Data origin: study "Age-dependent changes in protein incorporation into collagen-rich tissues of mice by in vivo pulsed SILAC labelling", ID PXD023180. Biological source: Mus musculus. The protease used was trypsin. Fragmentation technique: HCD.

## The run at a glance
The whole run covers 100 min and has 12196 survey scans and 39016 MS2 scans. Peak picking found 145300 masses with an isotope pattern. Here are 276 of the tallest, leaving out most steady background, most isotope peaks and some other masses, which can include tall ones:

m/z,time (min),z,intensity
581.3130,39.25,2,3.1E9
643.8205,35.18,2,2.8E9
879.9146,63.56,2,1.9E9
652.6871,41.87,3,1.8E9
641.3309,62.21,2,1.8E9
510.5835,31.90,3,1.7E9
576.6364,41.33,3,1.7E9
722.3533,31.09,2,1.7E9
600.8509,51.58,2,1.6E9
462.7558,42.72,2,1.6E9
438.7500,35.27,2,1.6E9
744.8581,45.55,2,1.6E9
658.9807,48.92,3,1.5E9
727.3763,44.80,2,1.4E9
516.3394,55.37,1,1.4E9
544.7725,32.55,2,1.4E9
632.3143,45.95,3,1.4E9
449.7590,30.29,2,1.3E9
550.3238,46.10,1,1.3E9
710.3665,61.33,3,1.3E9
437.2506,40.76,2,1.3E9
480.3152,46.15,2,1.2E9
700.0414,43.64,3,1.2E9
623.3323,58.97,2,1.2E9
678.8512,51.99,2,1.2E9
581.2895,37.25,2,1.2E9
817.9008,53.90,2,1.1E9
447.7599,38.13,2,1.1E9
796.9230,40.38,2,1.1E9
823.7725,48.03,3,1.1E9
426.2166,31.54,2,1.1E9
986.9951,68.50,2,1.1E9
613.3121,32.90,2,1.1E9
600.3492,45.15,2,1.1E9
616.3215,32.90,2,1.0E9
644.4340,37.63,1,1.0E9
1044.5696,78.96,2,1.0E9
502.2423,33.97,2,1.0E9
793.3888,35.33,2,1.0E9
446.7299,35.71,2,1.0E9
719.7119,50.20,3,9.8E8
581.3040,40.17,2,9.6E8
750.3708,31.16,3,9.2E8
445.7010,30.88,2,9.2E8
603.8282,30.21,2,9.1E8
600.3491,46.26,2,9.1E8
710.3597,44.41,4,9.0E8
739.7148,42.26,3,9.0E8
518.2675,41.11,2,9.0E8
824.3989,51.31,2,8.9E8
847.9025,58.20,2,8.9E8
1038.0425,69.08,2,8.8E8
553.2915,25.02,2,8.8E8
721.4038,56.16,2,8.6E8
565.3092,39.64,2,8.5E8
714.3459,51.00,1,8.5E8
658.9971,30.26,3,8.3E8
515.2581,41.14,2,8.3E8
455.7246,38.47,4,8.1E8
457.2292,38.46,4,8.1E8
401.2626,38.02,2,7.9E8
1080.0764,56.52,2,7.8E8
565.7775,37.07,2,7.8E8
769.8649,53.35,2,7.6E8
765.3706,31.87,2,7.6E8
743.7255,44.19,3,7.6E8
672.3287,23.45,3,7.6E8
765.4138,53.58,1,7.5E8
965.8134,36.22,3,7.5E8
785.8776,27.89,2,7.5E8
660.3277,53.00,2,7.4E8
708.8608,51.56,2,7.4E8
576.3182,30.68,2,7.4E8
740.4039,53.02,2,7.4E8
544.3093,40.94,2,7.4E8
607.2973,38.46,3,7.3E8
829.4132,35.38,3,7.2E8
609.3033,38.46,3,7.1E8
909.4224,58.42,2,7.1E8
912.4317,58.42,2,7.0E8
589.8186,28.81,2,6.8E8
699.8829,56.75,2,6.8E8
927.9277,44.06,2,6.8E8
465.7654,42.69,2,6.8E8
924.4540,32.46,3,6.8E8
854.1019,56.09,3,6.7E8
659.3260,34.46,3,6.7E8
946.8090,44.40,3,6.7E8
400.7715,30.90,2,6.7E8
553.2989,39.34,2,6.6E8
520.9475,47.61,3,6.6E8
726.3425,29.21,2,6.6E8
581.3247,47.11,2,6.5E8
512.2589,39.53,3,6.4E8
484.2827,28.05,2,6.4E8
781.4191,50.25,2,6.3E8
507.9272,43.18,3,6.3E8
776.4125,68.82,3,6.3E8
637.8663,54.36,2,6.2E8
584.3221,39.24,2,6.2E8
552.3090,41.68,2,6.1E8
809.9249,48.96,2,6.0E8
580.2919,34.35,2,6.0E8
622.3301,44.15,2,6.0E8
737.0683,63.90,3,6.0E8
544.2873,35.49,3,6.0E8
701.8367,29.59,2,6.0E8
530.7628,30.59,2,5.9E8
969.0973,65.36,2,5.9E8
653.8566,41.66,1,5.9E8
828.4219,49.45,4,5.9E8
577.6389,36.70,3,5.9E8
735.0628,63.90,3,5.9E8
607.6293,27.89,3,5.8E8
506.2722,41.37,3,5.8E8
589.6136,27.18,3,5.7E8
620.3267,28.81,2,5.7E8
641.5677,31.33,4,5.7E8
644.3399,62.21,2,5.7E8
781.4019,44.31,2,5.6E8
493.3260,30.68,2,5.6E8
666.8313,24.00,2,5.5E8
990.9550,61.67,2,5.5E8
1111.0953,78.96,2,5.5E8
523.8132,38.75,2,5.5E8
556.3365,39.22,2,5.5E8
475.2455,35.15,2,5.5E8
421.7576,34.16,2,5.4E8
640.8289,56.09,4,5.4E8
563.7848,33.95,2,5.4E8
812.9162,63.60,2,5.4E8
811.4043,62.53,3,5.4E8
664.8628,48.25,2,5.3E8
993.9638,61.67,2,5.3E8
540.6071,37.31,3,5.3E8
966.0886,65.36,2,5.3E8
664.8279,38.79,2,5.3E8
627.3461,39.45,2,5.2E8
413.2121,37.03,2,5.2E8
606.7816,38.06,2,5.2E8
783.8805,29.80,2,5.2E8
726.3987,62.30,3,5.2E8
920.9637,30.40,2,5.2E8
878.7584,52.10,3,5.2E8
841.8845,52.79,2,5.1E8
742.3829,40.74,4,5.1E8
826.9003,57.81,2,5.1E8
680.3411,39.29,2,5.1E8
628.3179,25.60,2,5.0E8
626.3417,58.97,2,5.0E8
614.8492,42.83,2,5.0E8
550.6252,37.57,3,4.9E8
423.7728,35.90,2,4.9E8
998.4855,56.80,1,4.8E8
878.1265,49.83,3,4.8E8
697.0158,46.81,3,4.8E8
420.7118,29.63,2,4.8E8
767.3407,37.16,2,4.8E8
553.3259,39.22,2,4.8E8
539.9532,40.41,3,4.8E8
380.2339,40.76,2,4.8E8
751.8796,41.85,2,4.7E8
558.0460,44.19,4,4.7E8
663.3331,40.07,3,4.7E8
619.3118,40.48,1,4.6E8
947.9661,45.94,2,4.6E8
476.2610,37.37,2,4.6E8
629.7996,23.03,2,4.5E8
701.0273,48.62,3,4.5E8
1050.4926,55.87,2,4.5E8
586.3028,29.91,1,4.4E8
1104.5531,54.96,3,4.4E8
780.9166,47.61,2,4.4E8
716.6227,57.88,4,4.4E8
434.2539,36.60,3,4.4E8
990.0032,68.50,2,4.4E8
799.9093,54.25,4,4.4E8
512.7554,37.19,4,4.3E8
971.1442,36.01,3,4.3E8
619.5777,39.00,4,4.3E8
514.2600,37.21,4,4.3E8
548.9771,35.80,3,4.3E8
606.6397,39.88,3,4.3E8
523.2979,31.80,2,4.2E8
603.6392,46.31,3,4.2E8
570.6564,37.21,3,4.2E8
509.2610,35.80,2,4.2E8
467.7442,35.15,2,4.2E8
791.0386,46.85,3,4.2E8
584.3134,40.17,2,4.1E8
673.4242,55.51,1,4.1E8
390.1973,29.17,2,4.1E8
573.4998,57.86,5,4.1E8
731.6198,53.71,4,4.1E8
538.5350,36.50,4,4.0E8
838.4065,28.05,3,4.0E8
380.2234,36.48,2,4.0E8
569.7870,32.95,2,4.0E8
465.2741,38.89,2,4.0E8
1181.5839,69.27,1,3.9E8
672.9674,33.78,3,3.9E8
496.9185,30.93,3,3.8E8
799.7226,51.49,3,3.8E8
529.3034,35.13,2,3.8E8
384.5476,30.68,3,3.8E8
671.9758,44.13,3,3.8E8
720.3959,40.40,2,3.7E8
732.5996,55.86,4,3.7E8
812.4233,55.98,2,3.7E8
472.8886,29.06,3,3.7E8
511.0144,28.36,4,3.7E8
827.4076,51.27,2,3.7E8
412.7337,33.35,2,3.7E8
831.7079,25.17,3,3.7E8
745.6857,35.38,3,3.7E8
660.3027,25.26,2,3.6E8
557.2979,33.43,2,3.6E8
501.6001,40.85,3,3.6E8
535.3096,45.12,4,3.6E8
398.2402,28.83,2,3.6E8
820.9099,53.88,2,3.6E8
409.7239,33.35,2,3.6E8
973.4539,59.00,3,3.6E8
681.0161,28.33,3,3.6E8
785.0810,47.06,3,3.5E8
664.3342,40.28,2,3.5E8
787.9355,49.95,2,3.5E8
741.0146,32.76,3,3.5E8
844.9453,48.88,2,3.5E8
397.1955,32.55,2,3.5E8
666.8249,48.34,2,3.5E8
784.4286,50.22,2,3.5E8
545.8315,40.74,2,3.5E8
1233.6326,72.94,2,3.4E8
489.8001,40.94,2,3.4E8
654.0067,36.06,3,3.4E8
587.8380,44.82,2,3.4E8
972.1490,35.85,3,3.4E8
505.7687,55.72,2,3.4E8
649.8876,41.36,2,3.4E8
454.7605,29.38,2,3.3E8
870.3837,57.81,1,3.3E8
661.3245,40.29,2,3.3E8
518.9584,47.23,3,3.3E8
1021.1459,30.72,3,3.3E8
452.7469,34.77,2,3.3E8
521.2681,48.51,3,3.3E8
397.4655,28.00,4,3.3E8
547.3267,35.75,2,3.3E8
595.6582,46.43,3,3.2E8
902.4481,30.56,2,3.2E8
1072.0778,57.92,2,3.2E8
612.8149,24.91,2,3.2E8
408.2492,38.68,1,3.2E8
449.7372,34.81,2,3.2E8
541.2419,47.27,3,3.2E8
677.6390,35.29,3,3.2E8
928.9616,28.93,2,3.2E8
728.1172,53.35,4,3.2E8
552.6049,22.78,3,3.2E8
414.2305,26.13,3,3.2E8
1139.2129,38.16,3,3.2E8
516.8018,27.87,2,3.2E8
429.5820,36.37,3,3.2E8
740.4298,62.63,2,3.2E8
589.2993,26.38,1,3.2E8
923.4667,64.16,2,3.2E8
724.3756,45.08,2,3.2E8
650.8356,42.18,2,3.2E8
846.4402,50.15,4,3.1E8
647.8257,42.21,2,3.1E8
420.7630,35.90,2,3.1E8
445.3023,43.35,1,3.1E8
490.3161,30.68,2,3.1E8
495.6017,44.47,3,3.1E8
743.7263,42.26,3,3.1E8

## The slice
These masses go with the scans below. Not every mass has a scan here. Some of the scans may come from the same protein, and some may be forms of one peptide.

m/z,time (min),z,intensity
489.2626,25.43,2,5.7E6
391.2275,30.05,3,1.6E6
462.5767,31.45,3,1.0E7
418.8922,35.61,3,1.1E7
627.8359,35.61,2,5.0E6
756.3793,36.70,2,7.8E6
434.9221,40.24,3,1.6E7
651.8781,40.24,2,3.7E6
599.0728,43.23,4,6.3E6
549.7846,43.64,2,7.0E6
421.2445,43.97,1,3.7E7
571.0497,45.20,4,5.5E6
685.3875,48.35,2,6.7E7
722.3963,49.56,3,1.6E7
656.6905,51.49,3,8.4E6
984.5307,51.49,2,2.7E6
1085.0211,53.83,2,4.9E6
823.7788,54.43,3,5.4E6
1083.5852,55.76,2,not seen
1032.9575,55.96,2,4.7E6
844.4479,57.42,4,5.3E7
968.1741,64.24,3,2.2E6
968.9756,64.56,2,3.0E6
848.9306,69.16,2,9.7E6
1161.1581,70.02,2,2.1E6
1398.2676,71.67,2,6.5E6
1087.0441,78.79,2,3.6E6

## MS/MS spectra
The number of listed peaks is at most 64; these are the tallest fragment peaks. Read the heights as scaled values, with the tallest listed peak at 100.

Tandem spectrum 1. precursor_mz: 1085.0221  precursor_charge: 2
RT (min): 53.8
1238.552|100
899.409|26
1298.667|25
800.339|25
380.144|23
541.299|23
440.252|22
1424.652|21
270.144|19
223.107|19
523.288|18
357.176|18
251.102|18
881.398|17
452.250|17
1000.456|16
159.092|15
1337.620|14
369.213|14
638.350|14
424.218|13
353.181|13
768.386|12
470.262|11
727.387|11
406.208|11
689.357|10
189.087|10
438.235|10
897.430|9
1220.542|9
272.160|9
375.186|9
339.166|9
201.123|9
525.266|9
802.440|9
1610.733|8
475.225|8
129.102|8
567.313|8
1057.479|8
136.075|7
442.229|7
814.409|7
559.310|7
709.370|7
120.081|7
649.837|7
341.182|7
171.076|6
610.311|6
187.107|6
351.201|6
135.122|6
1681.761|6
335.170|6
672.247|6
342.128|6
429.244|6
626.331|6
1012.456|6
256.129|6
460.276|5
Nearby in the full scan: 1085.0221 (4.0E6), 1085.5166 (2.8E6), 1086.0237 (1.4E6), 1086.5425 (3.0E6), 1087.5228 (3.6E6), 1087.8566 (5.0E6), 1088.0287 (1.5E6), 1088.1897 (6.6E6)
Possible peptides:
1. TSVSLAWSVPEDEGGSKVTGY [0.99]
Peaks accounted for: 136.075 -> immonium Y | 159.092 -> immonium W | 171.076 -> b2-H2O | 187.107 -> internal SV | 189.087 -> b2 | 201.123 -> internal SL | 270.144 -> b3-H2O | 272.160 -> internal SLA | 342.128 -> internal PED | 357.176 -> b4-H2O | 375.186 -> b4 | 470.262 -> b5-H2O | 541.299 -> b6-H2O | 559.310 -> b6 | 567.313 -> y5 | 768.386 -> y8 | 814.409 -> b8-H2O | 897.430 -> y9 | 1012.456 -> y10 | 1220.542 -> y12-H2O | 1238.552 -> y12 | 1337.620 -> y13 | 1424.652 -> y14 | 1610.733 -> y15 | 1681.761 -> y16

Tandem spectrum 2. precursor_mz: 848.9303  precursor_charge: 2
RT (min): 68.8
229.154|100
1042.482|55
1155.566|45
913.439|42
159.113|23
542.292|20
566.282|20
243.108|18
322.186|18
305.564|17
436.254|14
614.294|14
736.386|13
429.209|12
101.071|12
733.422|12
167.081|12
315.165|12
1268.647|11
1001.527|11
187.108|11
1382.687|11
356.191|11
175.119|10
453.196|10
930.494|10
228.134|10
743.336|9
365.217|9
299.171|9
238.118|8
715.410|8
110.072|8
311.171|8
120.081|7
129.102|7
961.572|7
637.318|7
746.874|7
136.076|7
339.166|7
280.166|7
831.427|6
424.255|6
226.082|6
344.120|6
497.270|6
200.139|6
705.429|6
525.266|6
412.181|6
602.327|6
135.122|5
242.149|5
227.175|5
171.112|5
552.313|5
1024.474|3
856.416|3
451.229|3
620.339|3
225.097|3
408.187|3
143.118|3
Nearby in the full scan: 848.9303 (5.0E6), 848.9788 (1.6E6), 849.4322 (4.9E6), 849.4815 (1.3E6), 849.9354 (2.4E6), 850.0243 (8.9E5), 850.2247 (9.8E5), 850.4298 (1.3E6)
Possible peptides:
1. SVQNLIEGLEYEFR [0.99]
Peaks accounted for: 101.071 -> immonium Q | 120.081 -> immonium F | 136.076 -> immonium Y | 143.118 -> internal GL-CO | 159.113 -> a2 | 171.112 -> internal GL | 175.119 -> y1 | 187.108 -> b2 | 200.139 -> internal VQ-CO | 227.175 -> internal LI | 228.134 -> internal VQ | 243.108 -> internal QN | 315.165 -> b3 | 322.186 -> y2 | 356.191 -> internal QNL | 412.181 -> b4-NH3 | 429.209 -> b4 | 451.229 -> y3 | 525.266 -> b5-NH3 | 542.292 -> b5 | 614.294 -> y4 | 743.336 -> y5 | 746.874 -> y12-H2O++ | 856.416 -> y6 | 913.439 -> y7 | 1024.474 -> y8-H2O | 1042.482 -> y8 | 1155.566 -> y9 | 1268.647 -> y10 | 1382.687 -> y11

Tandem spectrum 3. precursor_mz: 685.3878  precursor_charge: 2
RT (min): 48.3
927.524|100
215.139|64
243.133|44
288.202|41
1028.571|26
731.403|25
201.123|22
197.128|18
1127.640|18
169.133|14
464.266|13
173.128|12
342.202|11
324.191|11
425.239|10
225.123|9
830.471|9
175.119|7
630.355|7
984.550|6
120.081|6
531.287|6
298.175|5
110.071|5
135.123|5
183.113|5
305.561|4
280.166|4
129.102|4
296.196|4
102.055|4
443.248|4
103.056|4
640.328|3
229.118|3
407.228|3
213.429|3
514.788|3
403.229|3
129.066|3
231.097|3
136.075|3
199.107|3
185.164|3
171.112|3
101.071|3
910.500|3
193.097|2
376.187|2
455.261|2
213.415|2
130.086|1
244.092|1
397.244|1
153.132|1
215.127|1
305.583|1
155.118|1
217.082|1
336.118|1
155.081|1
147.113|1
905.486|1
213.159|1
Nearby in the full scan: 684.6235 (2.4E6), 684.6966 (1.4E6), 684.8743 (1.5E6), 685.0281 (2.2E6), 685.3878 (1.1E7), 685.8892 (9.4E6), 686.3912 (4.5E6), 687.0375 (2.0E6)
Possible peptides:
1. EIVTPVTVQDLR [0.99]
Peaks accounted for: 101.071 -> immonium Q | 102.055 -> a1 | 169.133 -> internal PV-CO | 171.112 -> internal TP-CO | 173.128 -> internal VT-CO | 175.119 -> y1 | 183.113 -> internal VT-H2O | 185.164 -> internal IV-CO | 197.128 -> internal PV | 199.107 -> internal TP | 201.123 -> internal VT | 213.159 -> internal IV | 215.139 -> a2 | 225.123 -> b2-H2O | 229.118 -> internal DL | 243.133 -> b2 | 244.092 -> internal QD | 280.166 -> internal VTP-H2O | 288.202 -> y2 | 298.175 -> internal VTP | 324.191 -> b3-H2O | 342.202 -> b3 | 397.244 -> internal VTPV | 403.229 -> y3 | 407.228 -> y7-NH3++ | 425.239 -> b4-H2O | 443.248 -> b4 | 455.261 -> y8-H2O++ | 464.266 -> y8++ | 514.788 -> y9++ | 531.287 -> y4 | 630.355 -> y5 | 640.328 -> internal PVTVQD | 731.403 -> y6 | 830.471 -> y7 | 910.500 -> y8-NH3 | 927.524 -> y8 | 1028.571 -> y9 | 1127.640 -> y10

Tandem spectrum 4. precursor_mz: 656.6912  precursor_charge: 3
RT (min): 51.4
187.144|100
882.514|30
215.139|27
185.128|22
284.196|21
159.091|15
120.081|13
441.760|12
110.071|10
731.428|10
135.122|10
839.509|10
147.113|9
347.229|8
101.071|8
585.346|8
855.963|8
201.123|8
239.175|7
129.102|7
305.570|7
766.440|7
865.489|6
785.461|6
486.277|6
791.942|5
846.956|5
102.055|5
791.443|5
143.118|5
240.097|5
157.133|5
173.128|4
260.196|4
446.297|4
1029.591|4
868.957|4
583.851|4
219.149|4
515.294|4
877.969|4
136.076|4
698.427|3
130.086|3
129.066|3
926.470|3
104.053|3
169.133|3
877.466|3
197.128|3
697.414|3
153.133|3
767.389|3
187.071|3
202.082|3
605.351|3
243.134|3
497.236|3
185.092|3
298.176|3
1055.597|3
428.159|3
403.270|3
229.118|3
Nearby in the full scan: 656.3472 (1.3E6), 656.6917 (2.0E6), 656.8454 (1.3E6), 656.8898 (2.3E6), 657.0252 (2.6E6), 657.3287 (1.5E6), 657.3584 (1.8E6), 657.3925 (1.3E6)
Possible peptides:
1. TLEGMGAVHALR[Deamidated]GEVVSIK [0.35]
Peaks accounted for: 102.055 -> immonium E | 104.053 -> immonium M | 110.071 -> immonium H | 129.102 -> y1-H2O | 130.086 -> y1-NH3 | 147.113 -> y1 | 187.144 -> a2 | 197.128 -> b2-H2O | 215.139 -> b2 | 260.196 -> y2 | 347.229 -> y3 | 446.297 -> y4 | 605.351 -> y11++ | 731.428 -> y7 | 868.957 -> y17-NH3++ | 877.466 -> y17++ | 877.969 -> y17++ iso1

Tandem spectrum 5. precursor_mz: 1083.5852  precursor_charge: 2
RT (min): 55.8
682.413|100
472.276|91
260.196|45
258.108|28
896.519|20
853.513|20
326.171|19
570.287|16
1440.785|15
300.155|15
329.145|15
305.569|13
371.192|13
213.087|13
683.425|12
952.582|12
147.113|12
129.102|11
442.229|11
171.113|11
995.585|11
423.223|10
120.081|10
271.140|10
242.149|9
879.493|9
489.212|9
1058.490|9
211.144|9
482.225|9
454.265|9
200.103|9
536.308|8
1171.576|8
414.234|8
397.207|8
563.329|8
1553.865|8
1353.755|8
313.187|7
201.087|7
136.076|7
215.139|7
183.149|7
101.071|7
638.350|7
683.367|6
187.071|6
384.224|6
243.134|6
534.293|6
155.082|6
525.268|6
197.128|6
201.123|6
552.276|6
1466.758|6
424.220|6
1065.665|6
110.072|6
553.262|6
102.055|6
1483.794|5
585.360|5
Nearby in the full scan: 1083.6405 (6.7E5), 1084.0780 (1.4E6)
Possible peptides:
1. LGEAAQLSC[Carbamidomethyl]QIVGR[Deamidated]PLPDIK [0.90]
Peaks accounted for: 101.071 -> immonium Q | 102.055 -> immonium E | 129.102 -> y1-H2O | 147.113 -> y1 | 171.113 -> b2 | 183.149 -> internal PL-CO | 187.071 -> internal GE | 200.103 -> internal AQ | 201.087 -> internal EA | 201.123 -> internal LS | 211.144 -> internal PL | 213.087 -> internal PD | 242.149 -> internal QL | 258.108 -> internal GEA | 260.196 -> y2 | 271.140 -> internal AAQ | 300.155 -> b3 | 313.187 -> internal AQL | 326.171 -> internal LPD | 329.145 -> internal GEAA | 371.192 -> b4 | 384.224 -> internal AAQL | 414.234 -> a5 | 423.223 -> internal PLPD | 424.220 -> b5-H2O | 442.229 -> b5 | 454.265 -> y4-H2O | 472.276 -> y4 | 489.212 -> internal QLSC[Carbamidomethyl] | 536.308 -> internal PLPDI | 552.276 -> b6-H2O | 553.262 -> b6-NH3 | 570.287 -> b6 | 585.360 -> y5 | 682.413 -> y6 | 683.367 -> b7 | 879.493 -> y8-NH3 | 896.519 -> y8 | 995.585 -> y9 | 1058.490 -> b10 | 1171.576 -> b11 | 1483.794 -> y13

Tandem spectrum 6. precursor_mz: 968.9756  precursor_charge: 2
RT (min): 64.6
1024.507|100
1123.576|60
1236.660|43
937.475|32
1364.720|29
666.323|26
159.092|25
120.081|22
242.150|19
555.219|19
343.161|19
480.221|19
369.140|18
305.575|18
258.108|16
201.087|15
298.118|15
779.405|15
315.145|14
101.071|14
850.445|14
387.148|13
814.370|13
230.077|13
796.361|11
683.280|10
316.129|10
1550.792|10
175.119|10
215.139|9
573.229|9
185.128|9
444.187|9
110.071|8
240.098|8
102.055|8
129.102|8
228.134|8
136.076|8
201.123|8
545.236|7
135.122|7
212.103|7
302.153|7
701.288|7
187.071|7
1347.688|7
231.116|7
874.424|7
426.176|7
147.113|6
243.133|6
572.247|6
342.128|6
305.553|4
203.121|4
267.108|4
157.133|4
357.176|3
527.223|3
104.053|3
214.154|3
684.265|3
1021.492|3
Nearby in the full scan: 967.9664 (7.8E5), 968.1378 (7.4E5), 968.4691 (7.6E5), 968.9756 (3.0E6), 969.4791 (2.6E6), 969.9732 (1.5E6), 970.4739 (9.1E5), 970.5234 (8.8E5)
Possible peptides:
1. EGAEWQLVSSAISVTTCR [0.99]
Peaks accounted for: 101.071 -> immonium Q | 102.055 -> a1 | 157.133 -> internal AI-CO | 159.092 -> immonium W | 175.119 -> y1 | 185.128 -> internal AI | 187.071 -> b2 | 201.087 -> internal AE | 201.123 -> internal IS | 214.154 -> internal QL-CO | 240.098 -> b3-H2O | 242.150 -> internal QL | 258.108 -> b3 | 298.118 -> internal EW-H2O | 315.145 -> internal WQ | 316.129 -> internal EW | 369.140 -> b4-H2O | 387.148 -> b4 | 426.176 -> internal EWQ-H2O | 444.187 -> internal EWQ | 480.221 -> y4 | 545.236 -> a5 | 555.219 -> b5-H2O | 573.229 -> b5 | 666.323 -> y6 | 683.280 -> b6-H2O | 684.265 -> b6-NH3 | 701.288 -> b6 | 779.405 -> y7 | 796.361 -> b7-H2O | 814.370 -> b7 | 850.445 -> y8 | 937.475 -> y9 | 1024.507 -> y10 | 1123.576 -> y11 | 1236.660 -> y12 | 1347.688 -> y13-NH3 | 1364.720 -> y13 | 1550.792 -> y14

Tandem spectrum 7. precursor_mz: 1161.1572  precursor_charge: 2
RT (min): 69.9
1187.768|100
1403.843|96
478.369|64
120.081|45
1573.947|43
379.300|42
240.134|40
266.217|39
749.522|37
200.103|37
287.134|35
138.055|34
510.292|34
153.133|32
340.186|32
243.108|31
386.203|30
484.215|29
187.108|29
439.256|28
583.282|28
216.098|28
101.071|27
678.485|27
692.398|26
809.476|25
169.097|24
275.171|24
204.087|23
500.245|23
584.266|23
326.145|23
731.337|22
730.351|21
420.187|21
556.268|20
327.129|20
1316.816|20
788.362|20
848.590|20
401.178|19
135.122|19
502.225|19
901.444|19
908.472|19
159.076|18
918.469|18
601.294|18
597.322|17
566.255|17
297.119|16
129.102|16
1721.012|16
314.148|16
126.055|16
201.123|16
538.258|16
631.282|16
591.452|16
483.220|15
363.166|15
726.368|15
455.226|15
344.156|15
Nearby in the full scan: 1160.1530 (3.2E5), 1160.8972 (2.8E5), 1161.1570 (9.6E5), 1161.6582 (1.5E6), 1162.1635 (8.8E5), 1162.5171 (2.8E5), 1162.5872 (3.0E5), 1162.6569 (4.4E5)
Possible peptides:
1. VSAQNTFGISEPLEVASIVIIK[Label:13C(6)] [0.99]
Peaks accounted for: 101.071 -> immonium Q | 120.081 -> immonium F | 135.122 -> y1-H2O | 153.133 -> y1 | 159.076 -> internal SA | 169.097 -> b2-H2O | 187.108 -> b2 | 200.103 -> internal AQ | 201.123 -> internal IS | 216.098 -> internal NT | 240.134 -> b3-H2O | 243.108 -> internal QN | 266.217 -> y2 | 287.134 -> internal SAQ | 314.148 -> internal AQN | 326.145 -> internal QNT-H2O | 340.186 -> internal EPL | 344.156 -> internal QNT | 363.166 -> internal NTF | 379.300 -> y3 | 386.203 -> b4 | 401.178 -> internal SAQN | 420.187 -> internal NTFG | 439.256 -> internal PLEV | 478.369 -> y4 | 483.220 -> b5-NH3 | 500.245 -> b5 | 510.292 -> internal PLEVA | 583.282 -> b6-H2O | 584.266 -> b6-NH3 | 591.452 -> y5 | 597.322 -> internal PLEVAS | 601.294 -> b6 | 678.485 -> y6 | 730.351 -> b7-H2O | 731.337 -> b7-NH3 | 749.522 -> y7 | 788.362 -> b8-NH3 | 848.590 -> y8 | 901.444 -> b9-NH3 | 918.469 -> b9 | 1187.768 -> y11 | 1316.816 -> y12 | 1403.843 -> y13 | 1573.947 -> y15 | 1721.012 -> y16

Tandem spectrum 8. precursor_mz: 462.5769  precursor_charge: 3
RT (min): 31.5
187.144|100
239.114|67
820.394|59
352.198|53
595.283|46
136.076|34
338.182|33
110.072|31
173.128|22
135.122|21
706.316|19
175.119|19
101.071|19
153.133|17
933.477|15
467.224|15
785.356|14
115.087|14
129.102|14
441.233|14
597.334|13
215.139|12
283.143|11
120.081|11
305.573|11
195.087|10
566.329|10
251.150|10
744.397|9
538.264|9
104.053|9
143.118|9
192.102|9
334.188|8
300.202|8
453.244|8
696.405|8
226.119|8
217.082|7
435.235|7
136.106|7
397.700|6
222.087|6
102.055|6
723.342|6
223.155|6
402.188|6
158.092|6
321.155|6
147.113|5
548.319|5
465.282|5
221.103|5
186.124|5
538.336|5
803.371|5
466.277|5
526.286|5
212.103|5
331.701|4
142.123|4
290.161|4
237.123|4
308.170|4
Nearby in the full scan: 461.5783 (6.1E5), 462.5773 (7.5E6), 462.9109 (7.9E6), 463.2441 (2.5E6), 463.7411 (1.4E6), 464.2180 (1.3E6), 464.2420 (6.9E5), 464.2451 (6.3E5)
Possible peptides:
1. TLTHLPQGAEYR [0.99]
Peaks accounted for: 101.071 -> immonium Q | 102.055 -> immonium E | 110.072 -> immonium H | 136.076 -> immonium Y | 158.092 -> y1-NH3 | 175.119 -> y1 | 187.144 -> a2 | 215.139 -> b2 | 221.103 -> internal TH-H2O | 223.155 -> internal HL-CO | 226.119 -> internal PQ | 239.114 -> internal TH | 251.150 -> internal HL | 321.155 -> y2-NH3 | 334.188 -> internal LTH-H2O | 338.182 -> y2 | 352.198 -> internal LTH | 402.188 -> y7-NH3++ | 435.235 -> b4-H2O | 453.244 -> b4 | 465.282 -> internal LTHL | 467.224 -> y3 | 538.264 -> y4 | 538.336 -> a5 | 548.319 -> b5-H2O | 566.329 -> b5 | 595.283 -> y5 | 706.316 -> y6-NH3 | 723.342 -> y6 | 803.371 -> y7-NH3 | 820.394 -> y7 | 933.477 -> y8

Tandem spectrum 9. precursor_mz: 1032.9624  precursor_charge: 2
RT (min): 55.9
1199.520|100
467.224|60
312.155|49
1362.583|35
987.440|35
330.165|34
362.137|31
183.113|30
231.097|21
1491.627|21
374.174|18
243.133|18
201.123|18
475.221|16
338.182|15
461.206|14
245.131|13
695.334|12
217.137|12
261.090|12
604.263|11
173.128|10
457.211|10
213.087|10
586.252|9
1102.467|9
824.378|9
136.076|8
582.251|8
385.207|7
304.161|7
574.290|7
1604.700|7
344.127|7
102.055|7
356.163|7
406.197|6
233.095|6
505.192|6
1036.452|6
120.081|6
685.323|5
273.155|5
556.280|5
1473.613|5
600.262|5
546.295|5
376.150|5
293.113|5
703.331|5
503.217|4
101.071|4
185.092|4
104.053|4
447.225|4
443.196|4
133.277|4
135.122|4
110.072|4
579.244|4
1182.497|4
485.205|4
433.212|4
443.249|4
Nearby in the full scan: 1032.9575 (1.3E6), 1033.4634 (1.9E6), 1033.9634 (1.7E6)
Possible peptides:
1. VTEMLEYPDYELDERY [0.99]
Peaks accounted for: 102.055 -> immonium E | 104.053 -> immonium M | 136.076 -> immonium Y | 173.128 -> a2 | 183.113 -> b2-H2O | 185.092 -> internal PD-CO | 201.123 -> b2 | 213.087 -> internal PD | 217.137 -> internal ML-CO | 231.097 -> internal TE | 233.095 -> internal EM-CO | 243.133 -> internal LE | 245.131 -> internal ML | 261.090 -> internal EM | 293.113 -> internal EY | 312.155 -> b3-H2O | 330.165 -> b3 | 338.182 -> y2 | 344.127 -> internal TEM-H2O | 356.163 -> internal EML-H2O | 362.137 -> internal TEM | 374.174 -> internal EML | 376.150 -> internal YPD | 406.197 -> internal LEY | 433.212 -> a4 | 443.196 -> b4-H2O | 461.206 -> b4 | 467.224 -> y3 | 475.221 -> internal TEML | 503.217 -> internal EMLE | 505.192 -> internal EYPD | 546.295 -> a5 | 556.280 -> b5-H2O | 574.290 -> b5 | 582.251 -> y4 | 600.262 -> y9++ | 685.323 -> b6-H2O | 695.334 -> y5 | 703.331 -> b6 | 824.378 -> y6 | 987.440 -> y7 | 1102.467 -> y8 | 1182.497 -> y9-NH3 | 1199.520 -> y9 | 1362.583 -> y10 | 1473.613 -> y11-H2O | 1491.627 -> y11 | 1604.700 -> y12

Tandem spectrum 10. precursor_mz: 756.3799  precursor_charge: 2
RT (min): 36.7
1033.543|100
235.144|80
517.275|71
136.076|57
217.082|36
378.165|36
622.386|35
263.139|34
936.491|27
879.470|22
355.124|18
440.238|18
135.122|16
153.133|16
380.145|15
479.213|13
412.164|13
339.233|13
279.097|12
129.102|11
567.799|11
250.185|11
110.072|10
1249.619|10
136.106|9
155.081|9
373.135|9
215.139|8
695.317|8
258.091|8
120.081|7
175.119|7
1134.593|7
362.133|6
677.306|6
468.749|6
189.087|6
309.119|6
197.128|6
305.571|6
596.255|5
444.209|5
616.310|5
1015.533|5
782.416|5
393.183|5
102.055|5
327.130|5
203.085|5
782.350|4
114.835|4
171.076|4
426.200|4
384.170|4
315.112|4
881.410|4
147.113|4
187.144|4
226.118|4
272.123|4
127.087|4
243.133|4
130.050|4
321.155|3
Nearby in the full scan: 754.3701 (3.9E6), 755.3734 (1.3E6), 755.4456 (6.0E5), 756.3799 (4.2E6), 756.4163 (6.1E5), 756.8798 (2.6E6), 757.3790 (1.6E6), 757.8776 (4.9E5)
Possible peptides:
1. VYDTPGPC[Carbamidomethyl]PSVSVK[Label:13C(6)] [0.99]
Peaks accounted for: 127.087 -> internal PG-CO | 135.122 -> y1-H2O | 136.076 -> immonium Y | 136.106 -> y1-NH3 | 153.133 -> y1 | 155.081 -> internal PG | 189.087 -> internal DT-CO | 217.082 -> internal DT | 235.144 -> a2 | 258.091 -> internal PC[Carbamidomethyl] | 263.139 -> b2 | 279.097 -> internal YD | 315.112 -> internal GPC[Carbamidomethyl] | 339.233 -> y3 | 362.133 -> internal YDT-H2O | 378.165 -> b3 | 380.145 -> internal YDT | 412.164 -> internal PGPC[Carbamidomethyl] | 440.238 -> y8++ | 468.749 -> y9++ | 479.213 -> b4 | 517.275 -> y10++ | 567.799 -> y11++ | 616.310 -> y12-H2O++ | 622.386 -> y6 | 782.416 -> y7 | 879.470 -> y8 | 936.491 -> y9 | 1015.533 -> y10-H2O | 1033.543 -> y10 | 1134.593 -> y11 | 1249.619 -> y12

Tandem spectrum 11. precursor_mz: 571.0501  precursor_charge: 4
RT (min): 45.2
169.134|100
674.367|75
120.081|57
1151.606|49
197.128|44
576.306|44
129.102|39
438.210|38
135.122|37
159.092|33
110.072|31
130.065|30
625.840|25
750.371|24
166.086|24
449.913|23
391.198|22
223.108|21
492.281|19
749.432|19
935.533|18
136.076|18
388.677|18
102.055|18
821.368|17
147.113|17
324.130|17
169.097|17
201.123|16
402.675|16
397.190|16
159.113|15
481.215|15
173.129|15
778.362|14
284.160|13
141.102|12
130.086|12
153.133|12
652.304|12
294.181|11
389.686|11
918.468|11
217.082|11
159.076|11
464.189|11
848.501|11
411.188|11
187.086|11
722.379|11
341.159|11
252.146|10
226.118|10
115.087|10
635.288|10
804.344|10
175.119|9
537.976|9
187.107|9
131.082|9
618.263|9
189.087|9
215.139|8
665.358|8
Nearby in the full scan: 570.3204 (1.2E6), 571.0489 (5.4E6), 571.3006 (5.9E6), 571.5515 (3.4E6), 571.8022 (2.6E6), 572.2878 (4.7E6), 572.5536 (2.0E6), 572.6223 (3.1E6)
Possible peptides:
1. DAHR[Deamidated]PGWLPVSESVTRPTFK [0.90]
Peaks accounted for: 102.055 -> immonium E | 110.072 -> immonium H | 120.081 -> immonium F | 129.102 -> y1-H2O | 130.086 -> y1-NH3 | 147.113 -> y1 | 159.076 -> a2 | 159.092 -> immonium W | 159.113 -> internal VS-CO | 169.097 -> internal VS-H2O | 169.134 -> internal PV-CO | 173.129 -> internal VT-CO | 187.107 -> internal VS | 189.087 -> internal SE-CO | 197.128 -> internal PV | 201.123 -> internal VT | 217.082 -> internal SE | 284.160 -> internal PVS | 294.181 -> y2 | 324.130 -> b3 | 341.159 -> internal PGW | 402.675 -> b7-NH3++ | 411.188 -> b7++ | 449.913 -> y12+++ | 464.189 -> b4-NH3 | 481.215 -> b4 | 492.281 -> y4 | 576.306 -> y10++ | 618.263 -> b6-NH3 | 625.840 -> y11++ | 635.288 -> b6 | 665.358 -> y12-H2O++ | 674.367 -> y12++ | 749.432 -> y6 | 804.344 -> b7-NH3 | 821.368 -> b7 | 848.501 -> y7 | 935.533 -> y8 | 1151.606 -> y10

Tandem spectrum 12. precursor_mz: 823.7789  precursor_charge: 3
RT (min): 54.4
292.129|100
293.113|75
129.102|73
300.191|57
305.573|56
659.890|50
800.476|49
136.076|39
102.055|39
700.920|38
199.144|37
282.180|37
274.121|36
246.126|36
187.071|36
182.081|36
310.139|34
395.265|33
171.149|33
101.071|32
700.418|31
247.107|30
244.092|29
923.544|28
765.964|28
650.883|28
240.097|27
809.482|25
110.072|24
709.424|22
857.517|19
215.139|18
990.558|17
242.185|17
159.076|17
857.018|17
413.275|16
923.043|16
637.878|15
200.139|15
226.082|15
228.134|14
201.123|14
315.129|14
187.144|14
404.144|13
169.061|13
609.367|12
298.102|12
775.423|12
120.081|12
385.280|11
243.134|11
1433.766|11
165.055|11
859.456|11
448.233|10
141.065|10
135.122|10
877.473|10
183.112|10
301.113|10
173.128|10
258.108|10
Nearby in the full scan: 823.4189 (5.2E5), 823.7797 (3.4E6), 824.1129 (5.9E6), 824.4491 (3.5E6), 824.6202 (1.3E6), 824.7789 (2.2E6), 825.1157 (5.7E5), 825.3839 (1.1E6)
Possible peptides:
1. VVTLKPTVLEHTVISLNEGEQY [0.99]
Peaks accounted for: 101.071 -> immonium Q | 102.055 -> immonium E | 110.072 -> immonium H | 136.076 -> immonium Y | 159.076 -> internal EG-CO | 169.061 -> internal EG-H2O | 171.149 -> a2 | 173.128 -> internal VT-CO | 182.081 -> y1 | 183.112 -> internal VT-H2O | 187.071 -> internal EG | 187.144 -> internal TL-CO | 199.144 -> b2 | 200.139 -> internal LN-CO | 201.123 -> internal VT | 215.139 -> internal TL | 226.082 -> internal NE-H2O | 228.134 -> internal LN | 240.097 -> internal EQ-H2O | 242.185 -> internal LK | 243.134 -> internal LE | 244.092 -> internal NE | 258.108 -> internal EQ | 282.180 -> b3-H2O | 292.129 -> y2-H2O | 293.113 -> y2-NH3 | 300.191 -> b3 | 301.113 -> internal NEG | 310.139 -> y2 | 315.129 -> internal GEQ | 385.280 -> a4 | 395.265 -> b4-H2O | 413.275 -> b4 | 609.367 -> b11++ | 650.883 -> b12-H2O++ | 659.890 -> b12++ | 700.418 -> b13-H2O++ | 700.920 -> b13-H2O++ iso1 | 709.424 -> b13++ | 765.964 -> b14++ | 800.476 -> b15-H2O++ | 809.482 -> b15++ | 857.018 -> b16-H2O++ | 857.517 -> b16-NH3++ | 923.043 -> b17++ | 923.544 -> b17++ iso1

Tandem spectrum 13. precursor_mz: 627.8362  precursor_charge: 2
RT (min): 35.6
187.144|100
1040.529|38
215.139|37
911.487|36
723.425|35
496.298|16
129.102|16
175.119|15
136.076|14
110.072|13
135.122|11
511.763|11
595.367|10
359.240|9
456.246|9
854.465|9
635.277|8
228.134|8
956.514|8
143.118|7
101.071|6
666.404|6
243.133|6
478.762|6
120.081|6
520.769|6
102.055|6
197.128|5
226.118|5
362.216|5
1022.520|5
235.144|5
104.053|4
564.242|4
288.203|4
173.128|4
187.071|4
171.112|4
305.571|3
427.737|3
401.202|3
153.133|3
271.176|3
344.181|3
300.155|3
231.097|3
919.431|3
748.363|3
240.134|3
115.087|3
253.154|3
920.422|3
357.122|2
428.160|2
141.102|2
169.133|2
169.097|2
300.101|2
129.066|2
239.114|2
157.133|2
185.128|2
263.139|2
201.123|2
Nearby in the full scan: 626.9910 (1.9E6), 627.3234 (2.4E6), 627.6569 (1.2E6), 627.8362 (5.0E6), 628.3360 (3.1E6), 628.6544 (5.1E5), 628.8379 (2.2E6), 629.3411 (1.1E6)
Possible peptides:
1. TLEGMGAVHALR [0.99]
Peaks accounted for: 101.071 -> internal GA-CO | 102.055 -> immonium E | 104.053 -> immonium M | 110.072 -> immonium H | 129.066 -> internal GA | 143.118 -> internal AV-CO | 157.133 -> internal AL-CO | 171.112 -> internal AV | 175.119 -> y1 | 185.128 -> internal AL | 187.071 -> internal EG | 187.144 -> a2 | 197.128 -> b2-H2O | 215.139 -> b2 | 228.134 -> internal GAV | 243.133 -> internal LE | 271.176 -> y2-NH3 | 288.203 -> y2 | 300.155 -> internal LEG | 344.181 -> b3 | 359.240 -> y3 | 362.216 -> y7++ | 401.202 -> b4 | 427.737 -> y8++ | 456.246 -> y9++ | 496.298 -> y4 | 511.763 -> y10-H2O++ | 520.769 -> y10++ | 595.367 -> y5 | 666.404 -> y6 | 723.425 -> y7 | 854.465 -> y8 | 911.487 -> y9 | 1022.520 -> y10-H2O | 1040.529 -> y10

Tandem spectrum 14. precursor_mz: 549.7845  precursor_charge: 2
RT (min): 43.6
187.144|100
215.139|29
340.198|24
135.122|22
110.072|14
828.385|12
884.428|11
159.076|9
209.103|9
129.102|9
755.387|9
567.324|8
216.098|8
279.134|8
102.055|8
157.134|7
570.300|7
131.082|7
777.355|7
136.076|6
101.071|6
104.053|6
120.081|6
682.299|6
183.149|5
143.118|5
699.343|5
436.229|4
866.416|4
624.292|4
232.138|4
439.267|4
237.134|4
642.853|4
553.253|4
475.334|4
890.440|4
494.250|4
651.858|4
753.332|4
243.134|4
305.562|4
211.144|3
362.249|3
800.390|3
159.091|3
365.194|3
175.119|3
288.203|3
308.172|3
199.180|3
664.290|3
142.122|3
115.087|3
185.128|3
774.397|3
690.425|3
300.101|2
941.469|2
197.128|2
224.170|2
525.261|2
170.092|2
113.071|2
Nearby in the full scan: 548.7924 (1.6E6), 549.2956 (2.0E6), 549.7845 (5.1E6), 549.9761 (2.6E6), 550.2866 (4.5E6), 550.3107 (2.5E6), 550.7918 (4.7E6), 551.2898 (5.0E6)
Against scan 13, the neutral mass is about 156.10 Da lighter. Recurring here: that scan's b2. Shifted by that mass: scan 13's y4 to 340.198 (y3 here), y5 to 439.267 (y4 here), y7 to 567.324 (y6 here), y9 to 755.387 (y8 here), y10 to 884.428 (y9 here).
Possible peptides:
1. TLEGMGAVHAL [0.99]
Peaks accounted for: 102.055 -> immonium E | 104.053 -> immonium M | 110.072 -> immonium H | 185.128 -> y2-H2O | 187.144 -> a2 | 197.128 -> b2-H2O | 209.103 -> internal HA | 215.139 -> b2 | 237.134 -> internal VH | 243.134 -> internal LE | 308.172 -> internal AVH | 340.198 -> y3 | 365.194 -> internal GAVH | 439.267 -> y4 | 567.324 -> y6 | 755.387 -> y8 | 866.416 -> y9-H2O | 884.428 -> y9

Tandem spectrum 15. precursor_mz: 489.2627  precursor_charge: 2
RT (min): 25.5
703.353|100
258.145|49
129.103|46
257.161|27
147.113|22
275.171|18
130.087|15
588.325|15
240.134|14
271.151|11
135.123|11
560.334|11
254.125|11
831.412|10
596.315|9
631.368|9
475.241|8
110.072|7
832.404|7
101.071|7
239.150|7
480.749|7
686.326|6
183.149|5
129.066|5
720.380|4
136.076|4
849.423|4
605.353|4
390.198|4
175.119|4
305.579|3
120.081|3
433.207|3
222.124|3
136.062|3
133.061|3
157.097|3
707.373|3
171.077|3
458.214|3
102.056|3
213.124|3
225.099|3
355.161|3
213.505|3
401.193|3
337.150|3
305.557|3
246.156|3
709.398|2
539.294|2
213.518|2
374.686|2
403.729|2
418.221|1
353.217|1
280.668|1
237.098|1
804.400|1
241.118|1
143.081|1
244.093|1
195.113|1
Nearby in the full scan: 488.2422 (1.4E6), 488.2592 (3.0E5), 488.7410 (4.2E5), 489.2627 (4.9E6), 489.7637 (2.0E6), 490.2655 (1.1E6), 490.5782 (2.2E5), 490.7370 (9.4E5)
Possible peptides:
1. NRFGIDQK [0.99]
Peaks accounted for: 101.071 -> immonium Q | 120.081 -> immonium F | 129.103 -> y1-H2O | 130.087 -> y1-NH3 | 147.113 -> y1 | 244.093 -> internal DQ | 254.125 -> b2-NH3 | 257.161 -> y2-H2O | 258.145 -> y2-NH3 | 271.151 -> b2 | 275.171 -> y2 | 390.198 -> y3 | 401.193 -> b3-NH3 | 418.221 -> b3 | 433.207 -> internal FGID | 458.214 -> b4-NH3 | 475.241 -> b4 | 480.749 -> p-NH3++ | 560.334 -> a5 | 588.325 -> b5 | 686.326 -> b6-NH3 | 703.353 -> b6 | 707.373 -> y6 | 831.412 -> b7

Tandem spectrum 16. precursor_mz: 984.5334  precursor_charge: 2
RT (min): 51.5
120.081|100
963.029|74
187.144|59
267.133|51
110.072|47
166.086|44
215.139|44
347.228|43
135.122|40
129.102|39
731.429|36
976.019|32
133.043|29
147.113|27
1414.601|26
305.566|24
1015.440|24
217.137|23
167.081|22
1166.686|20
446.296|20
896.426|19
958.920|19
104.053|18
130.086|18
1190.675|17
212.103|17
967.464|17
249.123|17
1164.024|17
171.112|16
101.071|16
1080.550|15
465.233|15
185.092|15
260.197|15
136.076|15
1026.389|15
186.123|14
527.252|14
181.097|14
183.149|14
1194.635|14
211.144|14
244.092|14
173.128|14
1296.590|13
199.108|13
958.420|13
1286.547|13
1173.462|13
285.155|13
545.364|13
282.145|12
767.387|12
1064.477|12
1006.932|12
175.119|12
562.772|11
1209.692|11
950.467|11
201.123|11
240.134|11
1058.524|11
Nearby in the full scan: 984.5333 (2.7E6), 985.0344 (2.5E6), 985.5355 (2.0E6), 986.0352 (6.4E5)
Possible peptides:
1. TLEGMGAVHALR[Deamidated]GEVVSIK [0.90]
Peaks accounted for: 104.053 -> immonium M | 110.072 -> immonium H | 129.102 -> y1-H2O | 130.086 -> y1-NH3 | 147.113 -> y1 | 187.144 -> a2 | 215.139 -> b2 | 260.197 -> y2 | 347.228 -> y3 | 446.296 -> y4 | 545.364 -> y5 | 731.429 -> y7 | 896.426 -> b9 | 967.464 -> b10 | 976.019 -> p-NH3++ | 1080.550 -> b11 | 1209.692 -> y11

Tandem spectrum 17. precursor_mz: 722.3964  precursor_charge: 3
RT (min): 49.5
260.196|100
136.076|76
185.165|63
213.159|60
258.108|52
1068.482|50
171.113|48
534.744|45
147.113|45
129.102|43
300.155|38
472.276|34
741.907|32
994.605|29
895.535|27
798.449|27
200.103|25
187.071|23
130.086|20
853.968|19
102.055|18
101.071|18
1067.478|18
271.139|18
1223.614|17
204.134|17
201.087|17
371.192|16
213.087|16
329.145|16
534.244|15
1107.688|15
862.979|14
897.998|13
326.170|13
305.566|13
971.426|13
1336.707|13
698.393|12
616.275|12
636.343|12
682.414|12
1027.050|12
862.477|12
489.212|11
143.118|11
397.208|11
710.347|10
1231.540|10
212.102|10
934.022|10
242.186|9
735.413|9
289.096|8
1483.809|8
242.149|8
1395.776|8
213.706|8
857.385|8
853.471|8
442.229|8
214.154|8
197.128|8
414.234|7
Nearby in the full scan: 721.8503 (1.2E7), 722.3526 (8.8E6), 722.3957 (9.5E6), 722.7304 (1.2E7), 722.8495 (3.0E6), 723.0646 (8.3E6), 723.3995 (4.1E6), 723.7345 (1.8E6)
Compared with scan 5, this peptide measures about 0.99 Da lighter. Recurring here: scan 5's b2, b3, b4, b5, y1, y2, y4 and y6. Moved by the same mass: that scan's y8 to 895.535, y9 to 994.605.
Possible peptides:
1. LGEAAQLSC[Carbamidomethyl]QIVGRPLPDIK [0.99]
Peaks accounted for: 101.071 -> immonium Q | 102.055 -> immonium E | 129.102 -> y1-H2O | 130.086 -> y1-NH3 | 143.118 -> a2 | 147.113 -> y1 | 171.113 -> b2 | 242.186 -> y2-H2O | 258.108 -> internal GEA | 260.196 -> y2 | 271.139 -> internal AAQ | 300.155 -> b3 | 326.170 -> internal LPD | 329.145 -> internal GEAA | 371.192 -> b4 | 414.234 -> a5 | 442.229 -> b5 | 472.276 -> y4 | 489.212 -> internal QLSC[Carbamidomethyl] | 682.414 -> y6 | 698.393 -> y12++ | 741.907 -> y13++ | 798.449 -> y14++ | 853.471 -> y15-H2O++ | 853.968 -> y15-NH3++ | 862.477 -> y15++ | 862.979 -> y15++ iso1 | 895.535 -> y8 | 897.998 -> y16++ | 994.605 -> y9 | 1107.688 -> y10 | 1395.776 -> y12

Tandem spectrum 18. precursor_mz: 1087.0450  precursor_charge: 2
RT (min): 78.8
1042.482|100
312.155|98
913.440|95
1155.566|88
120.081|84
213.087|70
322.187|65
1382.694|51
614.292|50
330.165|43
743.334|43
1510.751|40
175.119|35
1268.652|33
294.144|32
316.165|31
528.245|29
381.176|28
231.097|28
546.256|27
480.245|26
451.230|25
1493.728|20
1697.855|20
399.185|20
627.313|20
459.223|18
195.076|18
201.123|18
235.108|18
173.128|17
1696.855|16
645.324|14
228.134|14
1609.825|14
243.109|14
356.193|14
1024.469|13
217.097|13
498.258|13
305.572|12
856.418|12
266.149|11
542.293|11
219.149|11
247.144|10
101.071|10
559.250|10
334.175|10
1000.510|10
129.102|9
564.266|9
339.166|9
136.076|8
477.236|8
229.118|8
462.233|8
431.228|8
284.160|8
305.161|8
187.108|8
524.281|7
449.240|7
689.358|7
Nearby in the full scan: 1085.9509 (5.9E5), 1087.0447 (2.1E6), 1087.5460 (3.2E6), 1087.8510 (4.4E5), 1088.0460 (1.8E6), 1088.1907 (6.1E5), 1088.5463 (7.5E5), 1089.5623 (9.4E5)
Against scan 2, this peptide measures about 476.23 Da heavier. Shared peaks include scan 2's y4, y5, y6, y7, y8, y9, y10 and y11.
Possible peptides:
1. ETVFSVQNLIEGLEYEFR [0.99]
Peaks accounted for: 101.071 -> immonium Q | 120.081 -> immonium F | 136.076 -> immonium Y | 173.128 -> internal TV-CO | 175.119 -> y1 | 187.108 -> internal SV | 201.123 -> internal TV | 213.087 -> b2-H2O | 217.097 -> internal FS-H2O | 219.149 -> internal VF-CO | 228.134 -> internal VQ | 231.097 -> b2 | 235.108 -> internal FS | 243.109 -> internal QN | 247.144 -> internal VF | 305.161 -> y2-NH3 | 312.155 -> b3-H2O | 316.165 -> internal VFS-H2O | 322.187 -> y2 | 330.165 -> b3 | 334.175 -> internal VFS | 356.193 -> internal QNL | 449.240 -> a4 | 451.230 -> y3 | 459.223 -> b4-H2O | 462.233 -> internal FSVQ | 477.236 -> b4 | 546.256 -> b5-H2O | 564.266 -> b5 | 614.292 -> y4 | 645.324 -> b6-H2O | 743.334 -> y5 | 856.418 -> y6 | 913.440 -> y7 | 1000.510 -> b9-H2O | 1024.469 -> y8-H2O | 1042.482 -> y8 | 1155.566 -> y9 | 1268.652 -> y10 | 1382.694 -> y11 | 1493.728 -> y12-NH3 | 1510.751 -> y12 | 1609.825 -> y13 | 1696.855 -> y14 | 1697.855 -> y14 iso1

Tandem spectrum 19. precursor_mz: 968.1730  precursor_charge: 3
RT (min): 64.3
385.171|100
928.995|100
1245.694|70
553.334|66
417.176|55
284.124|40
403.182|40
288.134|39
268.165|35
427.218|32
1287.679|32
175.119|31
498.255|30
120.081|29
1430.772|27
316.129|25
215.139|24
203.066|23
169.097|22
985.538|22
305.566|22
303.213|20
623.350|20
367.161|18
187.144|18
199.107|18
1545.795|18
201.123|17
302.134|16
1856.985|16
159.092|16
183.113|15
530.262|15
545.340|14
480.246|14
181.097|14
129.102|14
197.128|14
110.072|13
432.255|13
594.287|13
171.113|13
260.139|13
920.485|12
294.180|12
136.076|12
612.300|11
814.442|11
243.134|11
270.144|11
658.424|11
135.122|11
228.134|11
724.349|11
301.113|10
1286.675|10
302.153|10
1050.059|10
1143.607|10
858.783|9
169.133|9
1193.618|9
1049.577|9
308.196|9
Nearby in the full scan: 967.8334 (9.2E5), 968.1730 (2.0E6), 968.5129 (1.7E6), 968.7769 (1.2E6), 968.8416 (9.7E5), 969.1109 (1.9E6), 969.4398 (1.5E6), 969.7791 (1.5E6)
Possible peptides:
1. DSVTITWEIPTIDGGAPVNNYIIEKR picked at isotope +1 [0.99]
Peaks accounted for: 136.076 -> immonium Y | 159.092 -> immonium W | 169.097 -> internal AP | 169.133 -> internal PV-CO | 171.113 -> internal PT-CO | 175.119 -> y1 | 181.097 -> internal PT-H2O | 183.113 -> internal VT-H2O | 187.144 -> internal TI-CO | 197.128 -> internal PV | 199.107 -> internal PT | 201.123 -> internal VT | 203.066 -> b2 | 215.139 -> internal TI | 243.134 -> internal EI | 260.139 -> internal TW-CO | 268.165 -> internal APV | 284.124 -> b3-H2O | 288.134 -> internal TW | 301.113 -> internal DGGA | 302.134 -> b3 | 303.213 -> y2 | 316.129 -> internal WE | 385.171 -> b4-H2O | 403.182 -> b4 | 417.176 -> internal TWE | 427.218 -> internal PTID | 432.255 -> y3 | 498.255 -> b5-H2O | 530.262 -> internal ITWE | 545.340 -> y4 | 623.350 -> y10++ | 658.424 -> y5 | 920.485 -> y17-NH3++ | 928.995 -> y17++ | 985.538 -> y18++ | 1049.577 -> y8 | 1050.059 -> y19++ | 1193.618 -> y21++ | 1245.694 -> y10 | 1430.772 -> y13 | 1545.795 -> y14 | 1856.985 -> y17

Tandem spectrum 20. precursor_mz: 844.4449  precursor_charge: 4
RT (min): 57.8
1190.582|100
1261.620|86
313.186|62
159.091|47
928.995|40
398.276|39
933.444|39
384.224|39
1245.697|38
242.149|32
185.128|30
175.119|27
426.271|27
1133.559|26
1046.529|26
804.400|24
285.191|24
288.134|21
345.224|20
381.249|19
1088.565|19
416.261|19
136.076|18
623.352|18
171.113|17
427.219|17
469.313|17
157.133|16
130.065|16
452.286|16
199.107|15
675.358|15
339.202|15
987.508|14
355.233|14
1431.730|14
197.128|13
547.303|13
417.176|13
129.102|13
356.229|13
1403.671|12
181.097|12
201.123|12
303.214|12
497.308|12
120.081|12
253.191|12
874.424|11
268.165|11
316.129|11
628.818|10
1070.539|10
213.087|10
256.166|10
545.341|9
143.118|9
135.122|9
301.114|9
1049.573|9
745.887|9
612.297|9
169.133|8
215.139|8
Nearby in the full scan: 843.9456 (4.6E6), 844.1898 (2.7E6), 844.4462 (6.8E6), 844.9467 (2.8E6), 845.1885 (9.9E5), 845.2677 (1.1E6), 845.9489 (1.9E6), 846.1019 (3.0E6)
Possible peptides:
1. EVSRDSVTITWEIPTIDGGAPVNNYIIEKR picked at isotope +2 [0.90]
Peaks accounted for: 136.076 -> immonium Y | 159.091 -> immonium W | 175.119 -> y1 | 201.123 -> a2 | 268.165 -> internal APV | 301.114 -> internal DGGA | 303.214 -> y2 | 417.176 -> internal TWE | 427.219 -> internal PTID | 545.341 -> y4 | 623.352 -> y10++ | 628.818 -> b11-H2O++ | 874.424 -> b8 | 928.995 -> y17++ | 987.508 -> b9 | 1049.573 -> y8 | 1070.539 -> b10-H2O | 1088.565 -> b10 | 1245.697 -> y10 | 1403.671 -> b12

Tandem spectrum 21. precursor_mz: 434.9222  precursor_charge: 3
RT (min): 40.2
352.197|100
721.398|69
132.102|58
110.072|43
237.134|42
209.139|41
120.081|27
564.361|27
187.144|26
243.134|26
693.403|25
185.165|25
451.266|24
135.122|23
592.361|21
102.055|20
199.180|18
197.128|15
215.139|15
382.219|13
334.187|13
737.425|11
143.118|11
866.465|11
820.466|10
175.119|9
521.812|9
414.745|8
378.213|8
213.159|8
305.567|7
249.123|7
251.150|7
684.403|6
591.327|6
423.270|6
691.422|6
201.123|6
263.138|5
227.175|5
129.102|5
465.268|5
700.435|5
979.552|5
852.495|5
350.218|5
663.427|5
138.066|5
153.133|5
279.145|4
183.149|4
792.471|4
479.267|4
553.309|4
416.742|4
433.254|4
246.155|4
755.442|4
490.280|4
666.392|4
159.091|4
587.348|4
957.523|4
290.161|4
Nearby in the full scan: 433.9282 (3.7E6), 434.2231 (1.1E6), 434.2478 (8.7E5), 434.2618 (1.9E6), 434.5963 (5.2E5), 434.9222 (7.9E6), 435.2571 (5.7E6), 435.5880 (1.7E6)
Possible peptides:
1. TIHVPAGRPIEL [0.99]
Peaks accounted for: 102.055 -> immonium E | 110.072 -> immonium H | 132.102 -> y1 | 187.144 -> a2 | 197.128 -> b2-H2O | 209.139 -> internal HV-CO | 215.139 -> b2 | 237.134 -> internal HV | 243.134 -> y2-H2O | 251.150 -> internal IH | 334.187 -> b3-H2O | 350.218 -> internal IHV | 352.197 -> b3 | 382.219 -> internal PAGR | 416.742 -> b8++ | 423.270 -> a4 | 433.254 -> b4-H2O | 451.266 -> b4 | 465.268 -> b9++ | 521.812 -> b10++ | 666.392 -> y6-H2O | 684.403 -> y6 | 737.425 -> y7-H2O | 755.442 -> y7 | 852.495 -> y8

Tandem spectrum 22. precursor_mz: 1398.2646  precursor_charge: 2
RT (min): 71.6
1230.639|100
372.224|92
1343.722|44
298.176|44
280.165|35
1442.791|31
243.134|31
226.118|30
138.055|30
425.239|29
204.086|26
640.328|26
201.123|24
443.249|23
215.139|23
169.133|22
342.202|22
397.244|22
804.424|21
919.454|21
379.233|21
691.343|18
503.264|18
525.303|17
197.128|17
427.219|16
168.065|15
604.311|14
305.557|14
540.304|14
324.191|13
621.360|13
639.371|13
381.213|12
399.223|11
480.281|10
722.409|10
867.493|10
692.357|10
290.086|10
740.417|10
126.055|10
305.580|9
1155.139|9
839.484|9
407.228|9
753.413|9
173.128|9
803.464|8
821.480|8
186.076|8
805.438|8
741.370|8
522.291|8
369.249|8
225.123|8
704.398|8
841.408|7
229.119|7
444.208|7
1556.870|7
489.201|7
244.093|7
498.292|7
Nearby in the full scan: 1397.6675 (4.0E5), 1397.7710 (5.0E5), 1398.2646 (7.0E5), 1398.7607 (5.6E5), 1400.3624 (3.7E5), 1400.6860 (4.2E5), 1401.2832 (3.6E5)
Possible peptides:
1. EIVTPVTVQ[Deamidated]DLRVLPTIDLSTMPQK picked at isotope +1 [0.75]
2. EIVTPVTVQDLRVLPTIDLSTMPQK picked at isotope +2 [0.15]
The extra dalton could be deamidation or an isotope peak.
Peaks accounted for (first sequence): 169.133 -> internal PV-CO | 173.128 -> internal VT-CO | 197.128 -> internal PV | 201.123 -> internal VT | 215.139 -> a2 | 225.123 -> b2-H2O | 226.118 -> internal PQ | 229.119 -> internal VQ[Deamidated] | 243.134 -> b2 | 280.165 -> internal VTP-H2O | 298.176 -> internal VTP | 324.191 -> b3-H2O | 342.202 -> b3 | 372.224 -> y3 | 397.244 -> internal VTPV | 399.223 -> internal TPVT | 425.239 -> b4-H2O | 427.219 -> internal PTID | 443.249 -> b4 | 503.264 -> y4 | 522.291 -> b5-H2O | 540.304 -> b5 | 604.311 -> y5 | 621.360 -> b6-H2O | 639.371 -> b6 | 691.343 -> y6 | 722.409 -> b7-H2O | 740.417 -> b7 | 804.424 -> y7 | 821.480 -> b8-H2O | 839.484 -> b8 | 919.454 -> y8 | 1230.639 -> y11 | 1343.722 -> y12 | 1442.791 -> y13

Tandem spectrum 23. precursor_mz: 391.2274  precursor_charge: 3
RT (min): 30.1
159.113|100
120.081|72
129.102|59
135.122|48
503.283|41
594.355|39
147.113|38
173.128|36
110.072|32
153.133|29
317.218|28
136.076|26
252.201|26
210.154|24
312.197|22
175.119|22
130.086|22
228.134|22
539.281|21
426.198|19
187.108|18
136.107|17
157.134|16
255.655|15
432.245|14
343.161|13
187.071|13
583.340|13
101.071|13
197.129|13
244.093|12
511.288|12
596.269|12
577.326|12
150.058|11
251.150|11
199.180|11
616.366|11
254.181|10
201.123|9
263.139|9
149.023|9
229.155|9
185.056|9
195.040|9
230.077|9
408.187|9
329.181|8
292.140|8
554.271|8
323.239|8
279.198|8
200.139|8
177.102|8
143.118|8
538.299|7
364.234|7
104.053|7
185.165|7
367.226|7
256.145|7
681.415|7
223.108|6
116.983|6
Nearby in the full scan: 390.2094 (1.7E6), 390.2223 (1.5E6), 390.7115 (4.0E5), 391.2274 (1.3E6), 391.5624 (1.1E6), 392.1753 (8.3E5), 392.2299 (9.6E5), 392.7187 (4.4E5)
Possible peptides:
1. QGKEIIADGLK [0.99]
Peaks accounted for: 101.071 -> a1 | 129.102 -> y1-H2O | 130.086 -> y1-NH3 | 147.113 -> y1 | 159.113 -> y3++ | 244.093 -> internal ADG | 317.218 -> y3 | 426.198 -> b4-NH3 | 432.245 -> y4 | 503.283 -> y5 | 538.299 -> b5-H2O | 539.281 -> b5-NH3 | 616.366 -> y6

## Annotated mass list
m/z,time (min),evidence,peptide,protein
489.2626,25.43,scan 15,NRFGIDQK,Ttn
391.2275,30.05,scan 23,QGKEIIADGLK,Ttn
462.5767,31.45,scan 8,TLTHLPQGAEYR,Ttn
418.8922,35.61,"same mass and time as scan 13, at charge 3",TLEGMGAVHALR,Ttn
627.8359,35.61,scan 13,TLEGMGAVHALR,Ttn
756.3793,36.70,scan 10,VYDTPGPC[Carbamidomethyl]PSVSVK[Label:13C(6)],Ttn
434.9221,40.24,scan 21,TIHVPAGRPIEL,Ttn
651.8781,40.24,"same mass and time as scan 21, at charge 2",TIHVPAGRPIEL,Ttn
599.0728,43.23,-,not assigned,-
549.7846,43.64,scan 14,TLEGMGAVHAL,Ttn
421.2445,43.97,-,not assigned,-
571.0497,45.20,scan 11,DAHR[Deamidated]PGWLPVSESVTRPTFK,Ttn
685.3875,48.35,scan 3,EIVTPVTVQDLR,Ttn
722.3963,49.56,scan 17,LGEAAQLSC[Carbamidomethyl]QIVGRPLPDIK,Ttn
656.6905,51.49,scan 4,TLEGMGAVHALR[Deamidated]GEVVSIK (only a guess),"Ttn, if the peptide is right"
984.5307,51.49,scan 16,TLEGMGAVHALR[Deamidated]GEVVSIK,Ttn
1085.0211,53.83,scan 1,TSVSLAWSVPEDEGGSKVTGY,Ttn
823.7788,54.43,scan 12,VVTLKPTVLEHTVISLNEGEQY,Ttn
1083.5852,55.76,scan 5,LGEAAQLSC[Carbamidomethyl]QIVGR[Deamidated]PLPDIK,Ttn
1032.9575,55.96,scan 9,VTEMLEYPDYELDERY,Ttn
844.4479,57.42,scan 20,EVSRDSVTITWEIPTIDGGAPVNNYIIEKR picked at isotope +2,Ttn
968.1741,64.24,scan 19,DSVTITWEIPTIDGGAPVNNYIIEKR picked at isotope +1,Ttn
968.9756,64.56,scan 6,EGAEWQLVSSAISVTTCR,Ttn
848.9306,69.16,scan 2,SVQNLIEGLEYEFR,Ttn
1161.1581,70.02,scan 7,VSAQNTFGISEPLEVASIVIIK[Label:13C(6)],Ttn
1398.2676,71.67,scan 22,EIVTPVTVQ[Deamidated]DLRVLPTIDLSTMPQK picked at isotope +1 (uncertain),Ttn
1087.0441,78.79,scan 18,ETVFSVQNLIEGLEYEFR,Ttn

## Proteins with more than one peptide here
- Scans 1, 2, 3, 5, 6, 7, 8, 9, 10, 11, 12, 13, 14, 15, 16, 17, 18, 19, 20, 21, 22 and 23: 21 peptides of Titin (Ttn, A2ASS6). These scans cover residues 31323-31366, 31473-31494, 31511-31547, 31662-31681, 31836-31856, 31882-31893, 31916-31931, 32335-32354, 32556-32573, 32587-32608, 32670-32687, 32753-32763, 32819-32837 and 32894-32901 of its 35213 residues. Scan 4 may belong here too.